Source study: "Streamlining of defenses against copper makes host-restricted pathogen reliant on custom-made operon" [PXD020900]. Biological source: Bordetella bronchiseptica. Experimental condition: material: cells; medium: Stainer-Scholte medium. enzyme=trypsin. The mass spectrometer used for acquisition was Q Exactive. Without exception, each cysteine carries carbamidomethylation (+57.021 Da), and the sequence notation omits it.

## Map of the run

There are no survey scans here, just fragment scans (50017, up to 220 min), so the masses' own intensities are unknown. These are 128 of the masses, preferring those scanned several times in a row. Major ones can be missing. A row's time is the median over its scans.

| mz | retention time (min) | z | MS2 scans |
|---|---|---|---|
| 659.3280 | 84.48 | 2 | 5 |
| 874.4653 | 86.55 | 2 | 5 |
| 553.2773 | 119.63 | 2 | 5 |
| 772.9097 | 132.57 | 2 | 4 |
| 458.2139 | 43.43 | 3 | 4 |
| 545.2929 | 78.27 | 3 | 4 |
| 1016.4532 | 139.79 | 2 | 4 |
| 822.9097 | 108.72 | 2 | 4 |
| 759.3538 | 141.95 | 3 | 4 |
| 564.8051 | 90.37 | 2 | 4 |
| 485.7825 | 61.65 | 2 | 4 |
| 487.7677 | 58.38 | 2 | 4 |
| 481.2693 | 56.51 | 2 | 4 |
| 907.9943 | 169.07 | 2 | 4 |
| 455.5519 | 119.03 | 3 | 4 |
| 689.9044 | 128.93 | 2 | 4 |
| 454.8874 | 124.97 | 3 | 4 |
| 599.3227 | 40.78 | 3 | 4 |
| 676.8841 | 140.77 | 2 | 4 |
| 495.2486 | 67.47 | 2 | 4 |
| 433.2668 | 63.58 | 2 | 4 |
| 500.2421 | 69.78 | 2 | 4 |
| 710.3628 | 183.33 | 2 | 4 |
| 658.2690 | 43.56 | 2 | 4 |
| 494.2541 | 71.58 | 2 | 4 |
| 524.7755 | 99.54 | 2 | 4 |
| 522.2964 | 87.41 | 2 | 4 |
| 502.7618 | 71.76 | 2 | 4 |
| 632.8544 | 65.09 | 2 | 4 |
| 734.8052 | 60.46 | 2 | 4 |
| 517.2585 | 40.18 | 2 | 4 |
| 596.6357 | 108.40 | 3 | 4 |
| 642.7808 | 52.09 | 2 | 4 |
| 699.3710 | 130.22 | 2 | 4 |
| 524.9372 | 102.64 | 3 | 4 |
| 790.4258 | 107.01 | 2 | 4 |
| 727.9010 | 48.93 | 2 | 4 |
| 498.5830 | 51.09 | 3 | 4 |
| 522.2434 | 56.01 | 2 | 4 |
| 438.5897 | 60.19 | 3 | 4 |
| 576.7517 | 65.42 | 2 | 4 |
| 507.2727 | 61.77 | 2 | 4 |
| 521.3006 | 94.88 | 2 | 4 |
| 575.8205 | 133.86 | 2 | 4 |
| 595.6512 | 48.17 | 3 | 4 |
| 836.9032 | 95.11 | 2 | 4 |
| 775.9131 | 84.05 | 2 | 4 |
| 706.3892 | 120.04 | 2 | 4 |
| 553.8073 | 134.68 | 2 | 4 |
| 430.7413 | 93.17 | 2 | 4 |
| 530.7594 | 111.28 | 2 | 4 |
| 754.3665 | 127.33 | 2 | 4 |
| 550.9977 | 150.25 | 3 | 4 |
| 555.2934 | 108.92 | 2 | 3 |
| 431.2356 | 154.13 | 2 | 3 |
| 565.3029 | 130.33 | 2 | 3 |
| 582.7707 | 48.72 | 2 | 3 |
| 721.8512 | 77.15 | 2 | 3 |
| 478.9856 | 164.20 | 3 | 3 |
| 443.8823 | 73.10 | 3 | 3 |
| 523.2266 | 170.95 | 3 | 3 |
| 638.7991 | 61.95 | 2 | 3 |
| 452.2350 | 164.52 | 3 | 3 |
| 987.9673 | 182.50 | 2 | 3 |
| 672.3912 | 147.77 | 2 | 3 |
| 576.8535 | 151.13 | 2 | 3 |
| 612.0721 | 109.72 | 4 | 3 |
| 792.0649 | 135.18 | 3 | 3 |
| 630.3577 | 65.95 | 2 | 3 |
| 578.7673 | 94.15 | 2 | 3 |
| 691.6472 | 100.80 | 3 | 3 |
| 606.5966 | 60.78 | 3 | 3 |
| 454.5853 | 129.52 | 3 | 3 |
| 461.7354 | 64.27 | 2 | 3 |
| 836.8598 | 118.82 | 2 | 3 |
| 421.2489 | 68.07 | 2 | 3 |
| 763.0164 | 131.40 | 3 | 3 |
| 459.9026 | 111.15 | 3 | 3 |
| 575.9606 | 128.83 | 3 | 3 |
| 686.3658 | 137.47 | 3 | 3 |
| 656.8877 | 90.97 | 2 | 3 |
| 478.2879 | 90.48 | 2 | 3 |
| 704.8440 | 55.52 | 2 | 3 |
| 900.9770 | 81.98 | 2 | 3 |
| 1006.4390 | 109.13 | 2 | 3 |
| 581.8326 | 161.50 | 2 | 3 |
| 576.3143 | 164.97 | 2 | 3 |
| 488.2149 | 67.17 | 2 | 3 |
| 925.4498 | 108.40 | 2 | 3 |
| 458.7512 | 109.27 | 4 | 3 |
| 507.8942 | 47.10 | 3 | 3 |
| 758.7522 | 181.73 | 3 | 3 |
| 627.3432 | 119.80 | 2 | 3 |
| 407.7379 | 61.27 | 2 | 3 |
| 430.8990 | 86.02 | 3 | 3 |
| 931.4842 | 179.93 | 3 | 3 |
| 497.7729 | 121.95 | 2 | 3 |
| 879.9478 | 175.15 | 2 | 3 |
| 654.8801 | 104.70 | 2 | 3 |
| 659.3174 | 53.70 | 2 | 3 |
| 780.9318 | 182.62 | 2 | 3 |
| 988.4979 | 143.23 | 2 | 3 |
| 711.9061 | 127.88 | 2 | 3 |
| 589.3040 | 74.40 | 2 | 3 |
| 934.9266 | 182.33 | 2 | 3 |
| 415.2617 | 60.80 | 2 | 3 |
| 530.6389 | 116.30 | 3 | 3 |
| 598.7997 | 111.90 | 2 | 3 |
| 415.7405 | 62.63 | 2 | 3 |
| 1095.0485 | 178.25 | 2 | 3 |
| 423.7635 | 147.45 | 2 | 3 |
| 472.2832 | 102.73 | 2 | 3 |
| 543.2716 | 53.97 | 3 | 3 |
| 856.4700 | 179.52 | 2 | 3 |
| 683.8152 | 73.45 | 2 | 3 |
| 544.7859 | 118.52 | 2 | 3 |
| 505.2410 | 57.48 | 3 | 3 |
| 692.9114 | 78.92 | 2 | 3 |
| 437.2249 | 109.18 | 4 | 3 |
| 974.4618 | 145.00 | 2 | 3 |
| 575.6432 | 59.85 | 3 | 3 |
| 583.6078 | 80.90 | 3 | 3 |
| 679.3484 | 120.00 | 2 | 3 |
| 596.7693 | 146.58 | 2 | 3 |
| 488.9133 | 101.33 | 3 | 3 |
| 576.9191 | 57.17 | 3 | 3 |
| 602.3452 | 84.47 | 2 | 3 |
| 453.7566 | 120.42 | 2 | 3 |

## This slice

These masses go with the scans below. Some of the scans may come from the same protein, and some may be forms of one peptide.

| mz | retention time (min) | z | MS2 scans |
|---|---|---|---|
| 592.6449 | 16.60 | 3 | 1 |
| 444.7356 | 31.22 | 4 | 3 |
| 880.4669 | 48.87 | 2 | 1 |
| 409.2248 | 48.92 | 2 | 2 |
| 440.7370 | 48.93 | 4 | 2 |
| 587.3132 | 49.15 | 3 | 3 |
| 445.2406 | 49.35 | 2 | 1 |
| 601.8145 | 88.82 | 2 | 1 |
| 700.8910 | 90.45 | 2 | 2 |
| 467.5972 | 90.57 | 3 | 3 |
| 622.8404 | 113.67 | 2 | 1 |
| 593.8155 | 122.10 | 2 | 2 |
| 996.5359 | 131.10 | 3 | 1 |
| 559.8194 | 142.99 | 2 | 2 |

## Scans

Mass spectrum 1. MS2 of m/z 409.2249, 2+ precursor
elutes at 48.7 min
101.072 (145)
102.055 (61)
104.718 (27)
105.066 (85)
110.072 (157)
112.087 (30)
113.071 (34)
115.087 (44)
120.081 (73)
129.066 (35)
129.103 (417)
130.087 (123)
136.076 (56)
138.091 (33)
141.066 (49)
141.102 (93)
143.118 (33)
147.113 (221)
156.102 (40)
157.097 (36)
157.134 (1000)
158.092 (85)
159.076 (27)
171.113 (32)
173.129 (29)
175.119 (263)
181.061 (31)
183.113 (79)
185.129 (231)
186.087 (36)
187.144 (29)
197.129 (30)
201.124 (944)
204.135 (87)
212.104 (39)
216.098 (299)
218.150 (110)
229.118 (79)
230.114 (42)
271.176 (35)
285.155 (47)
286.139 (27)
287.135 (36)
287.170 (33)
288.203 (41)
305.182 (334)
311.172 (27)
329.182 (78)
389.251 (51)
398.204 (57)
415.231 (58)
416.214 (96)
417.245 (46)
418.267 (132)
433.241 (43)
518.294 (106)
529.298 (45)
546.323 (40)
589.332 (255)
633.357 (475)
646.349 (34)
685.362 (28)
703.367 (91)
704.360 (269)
Ions assigned:
147.113	y1
204.135	y2
305.182	y3
433.241	y4
589.332	y6
229.118	b2
286.139	b3
129.103	y1-H2O
130.087	y1-NH3
287.170	y3-H2O
415.231	y4-H2O
416.214	y4-NH3
201.124	a2
285.155	int. GVQ
287.135	int. QTG
311.172	int. VQT-H2O
329.182	int. VQT
101.072	immonium Q
Likeliest peptide: DLGVQTGK
Confidence in the match: probable
Runners-up: n/a

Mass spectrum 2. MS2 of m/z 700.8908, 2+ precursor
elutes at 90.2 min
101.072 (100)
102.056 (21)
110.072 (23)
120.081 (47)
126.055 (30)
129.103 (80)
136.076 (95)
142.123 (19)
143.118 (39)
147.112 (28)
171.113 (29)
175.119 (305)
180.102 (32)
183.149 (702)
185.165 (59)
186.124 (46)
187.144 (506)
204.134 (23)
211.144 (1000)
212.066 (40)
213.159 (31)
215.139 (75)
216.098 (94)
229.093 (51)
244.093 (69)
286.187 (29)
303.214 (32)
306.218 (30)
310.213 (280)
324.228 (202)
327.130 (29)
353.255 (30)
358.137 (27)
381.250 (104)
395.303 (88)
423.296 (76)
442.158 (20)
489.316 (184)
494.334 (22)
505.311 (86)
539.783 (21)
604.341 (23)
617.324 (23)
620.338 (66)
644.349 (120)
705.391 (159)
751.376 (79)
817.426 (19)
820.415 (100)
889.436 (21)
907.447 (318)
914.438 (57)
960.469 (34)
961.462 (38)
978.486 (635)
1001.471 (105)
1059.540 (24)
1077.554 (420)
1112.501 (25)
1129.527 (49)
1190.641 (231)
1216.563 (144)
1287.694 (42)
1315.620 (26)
Ions assigned:
175.119	y1
303.214	y2
489.316	y4
604.341	y5
705.391	y6
820.415	y7
907.447	y8
978.486	y9
1077.554	y10
1190.641	y11
1287.694	y12
644.349	y12²⁺
211.144	b2
324.228	b3
423.296	b4
494.334	b5
286.187	y2-NH3
889.436	y8-H2O
960.469	y9-H2O
961.462	y9-NH3
1059.540	y10-H2O
306.218	b3-H2O
183.149	a2
395.303	a4
143.118	int. VA-CO
171.113	int. VA
185.165	int. LV-CO
213.159	int. LV
310.213	int. PLV
381.250	int. PLVA
Likeliest peptide: IPLVASDTDSVKR
Confidence in the match: secure
Runners-up: n/a
Probable co-eluting peptide: TLNNETNVSQSYMDTTKR [z=3] - b2 215.139, y4 505.311, y5 620.338, y6 751.376, y7 914.438, y8 1001.471, y9 1129.527, y10 1216.563

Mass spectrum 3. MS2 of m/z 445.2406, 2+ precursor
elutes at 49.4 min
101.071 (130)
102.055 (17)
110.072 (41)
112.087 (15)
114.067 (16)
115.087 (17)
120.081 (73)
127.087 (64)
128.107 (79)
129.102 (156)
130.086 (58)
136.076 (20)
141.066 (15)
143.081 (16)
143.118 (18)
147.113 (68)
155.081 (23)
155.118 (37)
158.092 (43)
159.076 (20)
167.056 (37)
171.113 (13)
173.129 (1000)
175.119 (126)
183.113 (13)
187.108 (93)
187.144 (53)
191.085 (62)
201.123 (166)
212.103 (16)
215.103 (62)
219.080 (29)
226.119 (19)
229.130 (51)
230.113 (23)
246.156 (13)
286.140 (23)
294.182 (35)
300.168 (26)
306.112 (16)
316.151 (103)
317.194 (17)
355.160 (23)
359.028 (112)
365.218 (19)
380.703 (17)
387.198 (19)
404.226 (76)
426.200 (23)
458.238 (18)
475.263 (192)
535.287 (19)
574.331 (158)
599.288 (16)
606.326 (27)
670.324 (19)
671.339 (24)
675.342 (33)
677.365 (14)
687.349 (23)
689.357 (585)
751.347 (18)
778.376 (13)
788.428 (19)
Ions assigned:
175.119	y1
246.156	y2
317.194	y3
404.226	y4
475.263	y5
574.331	y6
689.357	y7
788.428	y8
201.123	b2
316.151	b3
158.092	y1-NH3
229.130	y2-NH3
300.168	y3-NH3
387.198	y4-NH3
458.238	y5-NH3
183.113	b2-H2O
173.129	a2
115.087	int. AA-CO
141.066	int. AS-H2O
143.081	int. AA
143.118	int. VA-CO
159.076	int. AS
171.113	int. VA
187.108	int. VD-CO
212.103	int. ASA-H2O
215.103	int. VD
230.113	int. ASA
286.140	int. DVA
112.087	immonium R-NH3
Likeliest peptide: TVDVASAAR
Confidence in the match: secure
Runners-up: n/a

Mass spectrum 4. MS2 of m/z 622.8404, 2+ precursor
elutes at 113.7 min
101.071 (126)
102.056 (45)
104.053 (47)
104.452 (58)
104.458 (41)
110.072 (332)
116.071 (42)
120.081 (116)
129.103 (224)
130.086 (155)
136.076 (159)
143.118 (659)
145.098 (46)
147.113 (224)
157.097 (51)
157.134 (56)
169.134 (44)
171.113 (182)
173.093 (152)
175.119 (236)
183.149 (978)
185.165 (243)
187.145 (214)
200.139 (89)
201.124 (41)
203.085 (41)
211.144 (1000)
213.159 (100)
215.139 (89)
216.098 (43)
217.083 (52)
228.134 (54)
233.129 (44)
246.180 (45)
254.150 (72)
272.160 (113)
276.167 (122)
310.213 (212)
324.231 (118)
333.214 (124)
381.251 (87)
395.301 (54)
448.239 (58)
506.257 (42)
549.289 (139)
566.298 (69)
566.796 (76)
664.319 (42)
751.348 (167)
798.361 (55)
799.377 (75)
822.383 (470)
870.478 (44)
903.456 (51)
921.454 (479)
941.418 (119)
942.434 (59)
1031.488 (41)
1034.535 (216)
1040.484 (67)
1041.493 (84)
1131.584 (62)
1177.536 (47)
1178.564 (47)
Against scan 2, this peptide measures about 156.10 Da lighter. Recurring here: scan 2's b2 and b3. Moved by the same mass: that scan's y2 to 147.113 (y1 here), y4 to 333.214 (y3 here), y5 to 448.239 (y4 here), y6 to 549.289 (y5 here), y7 to 664.319 (y6 here).
Ions assigned:
147.113	y1
246.180	y2
333.214	y3
448.239	y4
549.289	y5
664.319	y6
751.348	y7
822.383	y8
921.454	y9
1034.535	y10
1131.584	y11
566.298	y11²⁺
211.144	b2
324.231	b3
129.103	y1-H2O
130.086	y1-NH3
903.456	y9-H2O
183.149	a2
143.118	int. VA-CO
171.113	int. VA
185.165	int. LV-CO
213.159	int. LV
217.083	int. DT
310.213	int. PLV
381.251	int. PLVA
566.796	y11²⁺ iso1
Likeliest peptide: IPLVASDTDSVK
Confidence in the match: secure
Runners-up: n/a

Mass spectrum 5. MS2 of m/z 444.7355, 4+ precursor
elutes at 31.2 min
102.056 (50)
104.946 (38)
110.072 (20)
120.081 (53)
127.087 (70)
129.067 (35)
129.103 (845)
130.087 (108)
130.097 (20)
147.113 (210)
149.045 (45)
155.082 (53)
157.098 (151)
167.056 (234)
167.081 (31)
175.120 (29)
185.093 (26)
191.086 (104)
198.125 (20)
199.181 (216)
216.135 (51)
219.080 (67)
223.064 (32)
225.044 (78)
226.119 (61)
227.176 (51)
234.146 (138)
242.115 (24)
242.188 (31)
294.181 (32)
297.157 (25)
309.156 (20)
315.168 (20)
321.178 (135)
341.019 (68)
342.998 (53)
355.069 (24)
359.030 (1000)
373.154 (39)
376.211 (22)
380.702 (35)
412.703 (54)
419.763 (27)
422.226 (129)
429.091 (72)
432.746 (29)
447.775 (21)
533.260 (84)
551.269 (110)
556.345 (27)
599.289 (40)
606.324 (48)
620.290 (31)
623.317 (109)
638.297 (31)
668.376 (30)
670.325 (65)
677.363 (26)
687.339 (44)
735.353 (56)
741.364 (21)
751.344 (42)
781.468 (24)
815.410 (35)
Ions assigned:
147.113	y1
234.146	y2
321.178	y3
422.226	y4
551.269	y5
638.297	y6
735.353	y7
227.176	b2
447.775	b9²⁺
815.410	b16²⁺
129.103	y1-H2O
130.087	y1-NH3
216.135	y2-H2O
533.260	y5-H2O
620.290	y6-H2O
199.181	a2
226.119	int. PGA
297.157	int. KGE-H2O
315.168	int. KGE
373.154	int. PGAM(ox)
102.056	immonium E
Likeliest peptide: ILKGEKPGAM(ox)PSETSSK
Confidence in the match: secure
Runners-up: n/a

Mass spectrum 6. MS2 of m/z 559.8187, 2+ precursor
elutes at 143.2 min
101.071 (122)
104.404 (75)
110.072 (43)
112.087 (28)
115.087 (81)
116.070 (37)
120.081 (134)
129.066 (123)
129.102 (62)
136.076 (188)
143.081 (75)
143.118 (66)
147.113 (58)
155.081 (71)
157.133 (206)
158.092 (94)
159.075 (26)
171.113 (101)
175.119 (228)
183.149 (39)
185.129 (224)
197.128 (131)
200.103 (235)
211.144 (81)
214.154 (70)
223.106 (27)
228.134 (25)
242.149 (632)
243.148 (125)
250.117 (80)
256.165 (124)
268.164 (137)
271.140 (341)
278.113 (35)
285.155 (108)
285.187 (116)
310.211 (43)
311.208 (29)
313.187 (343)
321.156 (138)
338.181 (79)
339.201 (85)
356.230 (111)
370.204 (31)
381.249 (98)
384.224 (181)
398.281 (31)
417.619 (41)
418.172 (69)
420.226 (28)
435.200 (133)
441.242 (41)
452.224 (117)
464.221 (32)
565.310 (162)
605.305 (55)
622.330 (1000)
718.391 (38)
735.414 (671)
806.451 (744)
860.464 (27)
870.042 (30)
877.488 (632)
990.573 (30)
Ions assigned:
175.119	y1
338.181	y2
452.224	y3
565.310	y4
622.330	y5
735.414	y6
806.451	y7
877.488	y8
990.573	y9
129.066	b2
242.149	b3
313.187	b4
384.224	b5
158.092	y1-NH3
321.156	y2-NH3
435.200	y3-NH3
605.305	y5-NH3
718.391	y6-NH3
860.464	y8-NH3
101.071	a2
214.154	a3
356.230	a5
115.087	int. AA-CO
143.081	int. AA
143.118	int. LG-CO
157.133	int. AI-CO
171.113	int. LG
185.129	int. AI
228.134	int. IN
250.117	int. NY-CO
256.165	int. AIA
278.113	int. NY
285.155	int. GIN
112.087	immonium R-NH3
136.076	immonium Y
Likeliest peptide: GAIAALGINYR
Confidence in the match: secure
Runners-up: n/a

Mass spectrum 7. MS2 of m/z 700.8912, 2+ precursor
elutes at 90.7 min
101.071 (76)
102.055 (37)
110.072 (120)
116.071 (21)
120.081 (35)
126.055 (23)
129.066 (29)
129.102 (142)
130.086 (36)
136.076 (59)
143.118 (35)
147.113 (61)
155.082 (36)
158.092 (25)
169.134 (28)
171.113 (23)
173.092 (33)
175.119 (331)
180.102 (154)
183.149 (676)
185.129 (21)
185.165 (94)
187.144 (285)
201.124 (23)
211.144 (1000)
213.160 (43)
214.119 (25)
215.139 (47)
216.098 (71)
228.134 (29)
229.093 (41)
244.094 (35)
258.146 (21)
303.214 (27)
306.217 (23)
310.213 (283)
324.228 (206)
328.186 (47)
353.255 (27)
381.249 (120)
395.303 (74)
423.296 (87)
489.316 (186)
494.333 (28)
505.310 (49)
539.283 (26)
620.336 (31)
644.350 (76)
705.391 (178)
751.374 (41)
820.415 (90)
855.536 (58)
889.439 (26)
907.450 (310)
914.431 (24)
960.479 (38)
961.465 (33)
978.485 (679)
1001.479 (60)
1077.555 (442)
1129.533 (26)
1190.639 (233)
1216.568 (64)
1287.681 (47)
Same precursor as scan 2. The peaks in common include that scan's y6, y7, y8, y9, y10, y11, y12 and y12²⁺.
Ions assigned:
175.119	y1
303.214	y2
489.316	y4
705.391	y6
820.415	y7
907.450	y8
978.485	y9
1077.555	y10
539.283	y10²⁺
1190.639	y11
1287.681	y12
644.350	y12²⁺
211.144	b2
324.228	b3
423.296	b4
494.333	b5
158.092	y1-NH3
889.439	y8-H2O
960.479	y9-H2O
961.465	y9-NH3
306.217	b3-H2O
183.149	a2
395.303	a4
143.118	int. VA-CO
171.113	int. VA
185.165	int. LV-CO
213.160	int. LV
258.146	int. VAS
310.213	int. PLV
381.249	int. PLVA
Likeliest peptide: IPLVASDTDSVKR
Confidence in the match: secure
Runners-up: n/a
Probable co-eluting peptide: TLNNETNVSQSYMDTTKR [z=3] - b2 215.139, y4 505.310, y5 620.336, y6 751.374, y8 1001.479, y9 1129.533, y10 1216.568

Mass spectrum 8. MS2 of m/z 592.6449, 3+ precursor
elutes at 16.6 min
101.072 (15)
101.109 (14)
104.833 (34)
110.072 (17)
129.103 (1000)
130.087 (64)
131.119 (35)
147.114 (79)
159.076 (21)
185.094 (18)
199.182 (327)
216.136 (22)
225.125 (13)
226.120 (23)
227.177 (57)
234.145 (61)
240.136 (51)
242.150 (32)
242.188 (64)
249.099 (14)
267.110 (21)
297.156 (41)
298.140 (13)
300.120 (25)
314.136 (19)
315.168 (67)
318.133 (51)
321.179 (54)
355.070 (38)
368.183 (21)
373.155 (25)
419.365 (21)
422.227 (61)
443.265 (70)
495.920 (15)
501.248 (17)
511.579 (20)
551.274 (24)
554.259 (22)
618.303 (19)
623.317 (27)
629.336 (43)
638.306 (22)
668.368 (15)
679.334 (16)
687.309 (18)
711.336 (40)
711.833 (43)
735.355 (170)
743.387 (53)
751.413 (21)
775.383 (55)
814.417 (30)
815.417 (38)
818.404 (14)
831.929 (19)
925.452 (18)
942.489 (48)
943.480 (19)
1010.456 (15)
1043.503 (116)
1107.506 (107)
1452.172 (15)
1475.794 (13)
Same neutral mass as scan 5, at another charge, but 15 min earlier. Shared peaks include that scan's b16²⁺, y1, y2, y3, y4, y5, y6 and y7.
Ions assigned:
147.114	y1
234.145	y2
321.179	y3
422.227	y4
551.274	y5
638.306	y6
735.355	y7
368.183	y7²⁺
1010.456	y10
1107.506	y11
554.259	y11²⁺
618.303	y12²⁺
711.336	y14²⁺
775.383	y15²⁺
831.929	y16²⁺
227.177	b2
815.417	b16²⁺
129.103	y1-H2O
130.087	y1-NH3
216.136	y2-H2O
1043.503	y11-CH4SO
679.334	y14-CH4SO²⁺
743.387	y15-CH4SO²⁺
199.182	a2
226.120	int. PGA
297.156	int. KGE-H2O
300.120	int. SET-H2O
314.136	int. PSE
315.168	int. KGE
318.133	int. SET
373.155	int. PGAM(ox)
443.265	int. KGEK
101.109	immonium K
711.833	y14²⁺ iso1
Likeliest peptide: ILKGEKPGAM(ox)PSETSSK
Confidence in the match: secure
Runners-up: n/a

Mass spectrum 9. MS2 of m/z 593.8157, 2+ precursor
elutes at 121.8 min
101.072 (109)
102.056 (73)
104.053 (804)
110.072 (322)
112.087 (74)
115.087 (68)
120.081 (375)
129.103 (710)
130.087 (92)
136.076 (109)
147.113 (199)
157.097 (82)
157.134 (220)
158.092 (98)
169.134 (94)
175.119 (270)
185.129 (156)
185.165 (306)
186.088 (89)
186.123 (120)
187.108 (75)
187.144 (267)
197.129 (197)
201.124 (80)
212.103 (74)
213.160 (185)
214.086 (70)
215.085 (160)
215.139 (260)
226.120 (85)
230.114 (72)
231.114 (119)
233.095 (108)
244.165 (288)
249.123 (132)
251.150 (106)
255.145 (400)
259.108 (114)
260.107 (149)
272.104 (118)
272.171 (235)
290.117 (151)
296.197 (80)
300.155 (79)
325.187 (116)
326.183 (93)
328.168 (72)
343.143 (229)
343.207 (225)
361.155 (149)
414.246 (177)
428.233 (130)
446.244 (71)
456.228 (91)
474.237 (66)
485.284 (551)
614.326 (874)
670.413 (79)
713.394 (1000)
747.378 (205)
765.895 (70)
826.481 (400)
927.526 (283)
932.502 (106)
Ions assigned:
175.119	y1
272.171	y2
343.207	y3
414.246	y4
485.284	y5
614.326	y6
713.394	y7
826.481	y8
927.526	y9
260.107	b3
361.155	b4
474.237	b5
158.092	y1-NH3
255.145	y2-NH3
326.183	y3-NH3
343.143	b4-H2O
456.228	b5-H2O
101.072	a2
446.244	a5
185.165	int. LV-CO
187.144	int. TL-CO
197.129	int. TL-H2O
213.160	int. LV
215.085	int. MT-H2O
215.139	int. TL
233.095	int. MT
290.117	int. GMT
300.155	int. VEA
102.056	immonium E
104.053	immonium M
112.087	immonium R-NH3
Likeliest peptide: AGMTLVEAAAPR
Confidence in the match: secure
Runners-up: n/a

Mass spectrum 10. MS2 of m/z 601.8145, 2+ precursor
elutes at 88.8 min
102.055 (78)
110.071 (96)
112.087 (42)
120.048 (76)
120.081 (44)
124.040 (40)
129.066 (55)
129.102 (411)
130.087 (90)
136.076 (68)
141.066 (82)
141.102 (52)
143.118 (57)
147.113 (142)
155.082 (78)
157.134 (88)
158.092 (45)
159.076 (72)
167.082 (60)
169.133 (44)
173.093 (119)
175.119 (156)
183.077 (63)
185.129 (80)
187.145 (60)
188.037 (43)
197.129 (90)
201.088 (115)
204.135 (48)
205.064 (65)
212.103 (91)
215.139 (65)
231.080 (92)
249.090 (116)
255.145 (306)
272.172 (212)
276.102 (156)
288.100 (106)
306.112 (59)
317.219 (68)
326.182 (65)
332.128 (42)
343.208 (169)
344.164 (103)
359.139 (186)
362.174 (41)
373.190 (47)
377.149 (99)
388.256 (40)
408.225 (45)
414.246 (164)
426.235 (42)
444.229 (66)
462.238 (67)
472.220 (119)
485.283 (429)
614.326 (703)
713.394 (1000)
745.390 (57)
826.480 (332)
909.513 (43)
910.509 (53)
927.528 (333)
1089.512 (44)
Compared with scan 9, the neutral mass is about 16.00 Da heavier. Shared peaks include that scan's y2, y3, y4, y5, y6, y7, y8 and y9. Shifted by that mass: that scan's b3 to 276.102, b4 to 377.149.
Ions assigned:
175.119	y1
272.172	y2
343.208	y3
414.246	y4
485.283	y5
614.326	y6
713.394	y7
826.480	y8
927.528	y9
129.066	b2
276.102	b3
377.149	b4
158.092	y1-NH3
255.145	y2-NH3
326.182	y3-NH3
909.513	y9-H2O
212.103	b3-CH4SO
359.139	b4-H2O
426.235	b5-CH4SO
472.220	b5-H2O
173.093	int. EA-CO
183.077	int. EA-H2O
187.145	int. TL-CO
197.129	int. TL-H2O
201.088	int. EA
205.064	int. GM(ox)
215.139	int. TL
231.080	int. M(ox)T-H2O
249.090	int. M(ox)T
288.100	int. GM(ox)T-H2O
306.112	int. GM(ox)T
344.164	int. M(ox)TL-H2O
362.174	int. M(ox)TL
102.055	immonium E
112.087	immonium R-NH3
Likeliest peptide: AGM(ox)TLVEAAAPR
Confidence in the match: secure
Runners-up: n/a

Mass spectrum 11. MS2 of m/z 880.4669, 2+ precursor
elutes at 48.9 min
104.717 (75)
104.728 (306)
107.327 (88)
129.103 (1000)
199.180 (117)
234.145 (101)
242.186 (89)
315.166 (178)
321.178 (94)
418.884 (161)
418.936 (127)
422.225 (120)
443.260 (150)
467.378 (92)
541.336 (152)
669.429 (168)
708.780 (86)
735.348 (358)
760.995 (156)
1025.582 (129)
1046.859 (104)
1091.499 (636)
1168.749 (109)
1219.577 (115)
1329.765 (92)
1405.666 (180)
Relative to scan 8, the neutral mass is about 15.99 Da lighter. The peaks in common include that scan's y2, y3, y4 and y7. Shifted by that mass: that scan's y11 to 1091.499.
Ions assigned:
234.145	y2
321.178	y3
422.225	y4
735.348	y7
1091.499	y11
1405.666	y14
541.336	b5
669.429	b6
1025.582	b10
129.103	y1-H2O
199.180	a2
242.186	int. LK
315.166	int. KGE
443.260	int. KGEK
Likeliest peptide: ILKGEKPGAMPSETSSK
Confidence in the match: probable
Runners-up: n/a

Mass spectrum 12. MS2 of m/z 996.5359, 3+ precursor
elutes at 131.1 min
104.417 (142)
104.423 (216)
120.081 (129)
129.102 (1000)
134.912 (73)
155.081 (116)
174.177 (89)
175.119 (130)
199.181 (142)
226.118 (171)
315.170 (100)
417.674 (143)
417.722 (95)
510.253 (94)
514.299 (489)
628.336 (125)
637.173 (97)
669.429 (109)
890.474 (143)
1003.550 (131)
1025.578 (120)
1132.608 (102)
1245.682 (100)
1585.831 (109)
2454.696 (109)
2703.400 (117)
Ions assigned:
514.299	y6
628.336	y7
890.474	y9
1003.550	y10
1132.608	y11
1245.682	y12
669.429	b6
1025.578	b10
129.102	y1-H2O
199.181	a2
226.118	int. PGA
Likeliest peptide: ILKGEKPGAMPSETSSKLELYVNPGAAAK picked at isotope +1
Confidence in the match: probable
Runners-up: n/a

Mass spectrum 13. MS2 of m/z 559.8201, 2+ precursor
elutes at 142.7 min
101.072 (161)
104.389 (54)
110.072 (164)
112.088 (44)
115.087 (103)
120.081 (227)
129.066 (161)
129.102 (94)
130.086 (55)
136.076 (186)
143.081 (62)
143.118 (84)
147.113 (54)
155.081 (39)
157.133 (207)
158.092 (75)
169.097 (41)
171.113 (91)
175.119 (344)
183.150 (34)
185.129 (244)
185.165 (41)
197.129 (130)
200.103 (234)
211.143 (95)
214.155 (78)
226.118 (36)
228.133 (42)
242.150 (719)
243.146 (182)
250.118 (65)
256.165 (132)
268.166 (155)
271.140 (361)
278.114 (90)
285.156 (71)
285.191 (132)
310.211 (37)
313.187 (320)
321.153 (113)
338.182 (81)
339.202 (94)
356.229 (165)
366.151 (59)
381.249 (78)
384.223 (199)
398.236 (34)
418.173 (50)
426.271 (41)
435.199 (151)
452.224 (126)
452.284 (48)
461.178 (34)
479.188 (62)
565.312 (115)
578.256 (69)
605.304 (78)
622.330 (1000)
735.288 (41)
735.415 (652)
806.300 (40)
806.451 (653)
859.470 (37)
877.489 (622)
The same precursor as scan 6. Recurring here: that scan's y1, y2, y3, y4, y5, y6, y7 and y8.
Ions assigned:
175.119	y1
338.182	y2
452.224	y3
565.312	y4
622.330	y5
735.415	y6
806.451	y7
877.489	y8
129.066	b2
242.150	b3
313.187	b4
384.223	b5
158.092	y1-NH3
321.153	y2-NH3
435.199	y3-NH3
605.304	y5-NH3
101.072	a2
214.155	a3
285.191	a4
356.229	a5
115.087	int. AA-CO
143.081	int. AA
143.118	int. LG-CO
157.133	int. AI-CO
171.113	int. LG
185.129	int. AI
228.133	int. IN
250.118	int. NY-CO
256.165	int. AIA
278.114	int. NY
285.156	int. GIN
398.236	int. LGIN
112.088	immonium R-NH3
136.076	immonium Y
Likeliest peptide: GAIAALGINYR
Confidence in the match: secure
Runners-up: n/a

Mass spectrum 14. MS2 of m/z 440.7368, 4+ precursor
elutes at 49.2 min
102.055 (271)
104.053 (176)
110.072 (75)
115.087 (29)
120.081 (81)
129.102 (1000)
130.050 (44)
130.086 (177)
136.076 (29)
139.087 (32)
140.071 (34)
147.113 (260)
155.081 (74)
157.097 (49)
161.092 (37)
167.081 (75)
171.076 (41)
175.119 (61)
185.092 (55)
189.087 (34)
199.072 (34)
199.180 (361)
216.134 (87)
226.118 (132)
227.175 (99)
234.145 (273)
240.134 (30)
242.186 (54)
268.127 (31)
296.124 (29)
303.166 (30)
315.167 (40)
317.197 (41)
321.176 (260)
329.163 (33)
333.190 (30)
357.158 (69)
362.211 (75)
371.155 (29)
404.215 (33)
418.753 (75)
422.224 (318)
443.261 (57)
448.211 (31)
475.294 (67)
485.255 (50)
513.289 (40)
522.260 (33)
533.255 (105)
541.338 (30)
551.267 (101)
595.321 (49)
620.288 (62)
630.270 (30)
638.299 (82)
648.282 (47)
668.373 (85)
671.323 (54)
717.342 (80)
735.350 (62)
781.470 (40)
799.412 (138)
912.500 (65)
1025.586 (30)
The same neutral mass as scan 11, in a different charge state and at about the same time. The peaks in common include that scan's b5, b10, y2, y3, y4 and y7.
Ions assigned:
147.113	y1
234.145	y2
321.176	y3
161.092	y3²⁺
422.224	y4
551.267	y5
638.299	y6
735.350	y7
227.175	b2
541.338	b5
1025.586	b10
513.289	b10²⁺
129.102	y1-H2O
130.086	y1-NH3
216.134	y2-H2O
303.166	y3-H2O
404.215	y4-H2O
533.255	y5-H2O
620.288	y6-H2O
717.342	y7-H2O
199.180	a2
155.081	int. PG
157.097	int. PS-CO
167.081	int. PS-H2O
171.076	int. TS-H2O
185.092	int. PS
189.087	int. TS
226.118	int. PGA
242.186	int. LK
315.167	int. KGE
357.158	int. PGAM
443.261	int. KGEK
102.055	immonium E
104.053	immonium M
Likeliest peptide: ILKGEKPGAMPSETSSK
Confidence in the match: secure
Runners-up: n/a

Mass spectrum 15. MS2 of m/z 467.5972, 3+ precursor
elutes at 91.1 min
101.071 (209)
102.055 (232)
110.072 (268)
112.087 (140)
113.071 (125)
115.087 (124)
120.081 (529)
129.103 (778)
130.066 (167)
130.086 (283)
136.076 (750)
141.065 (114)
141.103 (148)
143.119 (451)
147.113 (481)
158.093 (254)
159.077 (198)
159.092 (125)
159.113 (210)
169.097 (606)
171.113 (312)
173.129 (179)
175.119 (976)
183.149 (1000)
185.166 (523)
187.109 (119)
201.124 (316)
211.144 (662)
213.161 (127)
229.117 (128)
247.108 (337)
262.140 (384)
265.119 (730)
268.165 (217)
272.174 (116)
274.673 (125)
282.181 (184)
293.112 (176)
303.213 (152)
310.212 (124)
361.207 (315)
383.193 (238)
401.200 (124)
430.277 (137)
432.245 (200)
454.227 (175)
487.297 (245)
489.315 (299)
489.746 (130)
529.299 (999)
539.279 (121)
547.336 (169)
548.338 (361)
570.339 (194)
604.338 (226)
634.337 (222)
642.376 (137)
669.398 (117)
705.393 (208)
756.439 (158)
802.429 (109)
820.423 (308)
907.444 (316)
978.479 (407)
The same neutral mass as scan 7, in a different charge state and at about the same time. The peaks in common include scan 7's y1, y2, y4, y6, y7, y8, y9 and y10²⁺.
Ions assigned:
175.119	y1
303.213	y2
489.315	y4
604.338	y5
705.393	y6
820.423	y7
907.444	y8
454.227	y8²⁺
978.479	y9
489.746	y9²⁺
539.279	y10²⁺
211.144	b2
158.093	y1-NH3
183.149	a2
310.212	int. PLV
112.087	immonium R-NH3
Likeliest peptide: IPLVASDTDSVKR
Confidence in the match: secure
Runners-up: n/a

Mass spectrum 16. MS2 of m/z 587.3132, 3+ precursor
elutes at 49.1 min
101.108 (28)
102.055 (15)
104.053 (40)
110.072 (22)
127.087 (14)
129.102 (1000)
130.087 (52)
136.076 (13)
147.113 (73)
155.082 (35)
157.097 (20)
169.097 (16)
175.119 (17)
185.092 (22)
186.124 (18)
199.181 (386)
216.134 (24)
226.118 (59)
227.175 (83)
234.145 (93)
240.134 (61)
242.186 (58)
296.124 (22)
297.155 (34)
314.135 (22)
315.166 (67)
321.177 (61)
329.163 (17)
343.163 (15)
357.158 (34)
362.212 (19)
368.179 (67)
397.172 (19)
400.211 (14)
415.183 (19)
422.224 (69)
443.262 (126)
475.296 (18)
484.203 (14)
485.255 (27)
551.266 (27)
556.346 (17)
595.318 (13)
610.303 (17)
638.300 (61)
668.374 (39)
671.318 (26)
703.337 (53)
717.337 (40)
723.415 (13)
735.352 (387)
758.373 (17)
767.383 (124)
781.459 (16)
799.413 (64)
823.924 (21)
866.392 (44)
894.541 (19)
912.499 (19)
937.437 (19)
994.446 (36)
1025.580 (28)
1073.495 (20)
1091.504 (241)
The same neutral mass as scan 14, at another charge and at about the same time. Recurring here: scan 14's b10, y1, y2, y3, y4, y5, y6 and y7.
Ions assigned:
147.113	y1
234.145	y2
321.177	y3
422.224	y4
551.266	y5
638.300	y6
735.352	y7
368.179	y7²⁺
866.392	y8
937.437	y9
994.446	y10
1091.504	y11
610.303	y12²⁺
703.337	y14²⁺
767.383	y15²⁺
823.924	y16²⁺
227.175	b2
894.541	b9
1025.580	b10
129.102	y1-H2O
130.087	y1-NH3
216.134	y2-H2O
717.337	y7-H2O
1073.495	y11-H2O
758.373	y15-H2O²⁺
199.181	a2
127.087	int. PG-CO
155.082	int. PG
157.097	int. PS-CO
185.092	int. PS
186.124	int. KG
226.118	int. PGA
242.186	int. LK
296.124	int. PSE-H2O
297.155	int. KGE-H2O
314.135	int. PSE
315.166	int. KGE
357.158	int. PGAM
415.183	int. PSET
443.262	int. KGEK
101.108	immonium K
102.055	immonium E
104.053	immonium M
Likeliest peptide: ILKGEKPGAMPSETSSK
Confidence in the match: secure
Runners-up: n/a

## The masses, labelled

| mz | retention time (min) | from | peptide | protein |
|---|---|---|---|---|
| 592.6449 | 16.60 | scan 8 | ILKGEKPGAM(ox)PSETSSK | Oligopeptide ABC transporter, oligopeptide-binding protein (A0ABR4RC59) |
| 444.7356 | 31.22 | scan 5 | ILKGEKPGAM(ox)PSETSSK | Oligopeptide ABC transporter, oligopeptide-binding protein (A0ABR4RC59) |
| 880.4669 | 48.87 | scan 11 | ILKGEKPGAMPSETSSK | Oligopeptide ABC transporter, oligopeptide-binding protein (A0ABR4RC59) |
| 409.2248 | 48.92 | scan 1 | DLGVQTGK | Oligopeptide ABC transporter, oligopeptide-binding protein (A0ABR4RC59) |
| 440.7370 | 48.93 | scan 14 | ILKGEKPGAMPSETSSK | Oligopeptide ABC transporter, oligopeptide-binding protein (A0ABR4RC59) |
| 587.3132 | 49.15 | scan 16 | ILKGEKPGAMPSETSSK | Oligopeptide ABC transporter, oligopeptide-binding protein (A0ABR4RC59) |
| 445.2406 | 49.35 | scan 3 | TVDVASAAR | Oligopeptide ABC transporter, oligopeptide-binding protein (A0ABR4RC59) |
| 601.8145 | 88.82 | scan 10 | AGM(ox)TLVEAAAPR | Oligopeptide ABC transporter, oligopeptide-binding protein (A0ABR4RC59) |
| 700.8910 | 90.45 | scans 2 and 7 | IPLVASDTDSVKR | Oligopeptide ABC transporter, oligopeptide-binding protein (A0ABR4RC59) |
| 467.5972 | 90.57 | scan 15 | IPLVASDTDSVKR | Oligopeptide ABC transporter, oligopeptide-binding protein (A0ABR4RC59) |
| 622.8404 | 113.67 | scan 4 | IPLVASDTDSVK | Oligopeptide ABC transporter, oligopeptide-binding protein (A0ABR4RC59) |
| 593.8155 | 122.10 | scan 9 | AGMTLVEAAAPR | Oligopeptide ABC transporter, oligopeptide-binding protein (A0ABR4RC59) |
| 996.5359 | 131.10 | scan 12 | ILKGEKPGAMPSETSSKLELYVNPGAAAK picked at isotope +1 | Oligopeptide ABC transporter, oligopeptide-binding protein (A0ABR4RC59) |
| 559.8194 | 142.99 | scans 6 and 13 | GAIAALGINYR | Oligopeptide ABC transporter, oligopeptide-binding protein (A0ABR4RC59) |

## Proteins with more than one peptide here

- Scans 1, 2, 3, 4, 5, 6, 7, 8, 9, 10, 11, 12, 13, 14, 15 and 16: 8 peptides of Oligopeptide ABC transporter, oligopeptide-binding protein (L490_3203, A0ABR4RC59). These scans cover residues 189-209, 242-273 and 278-306 of its 324 residues.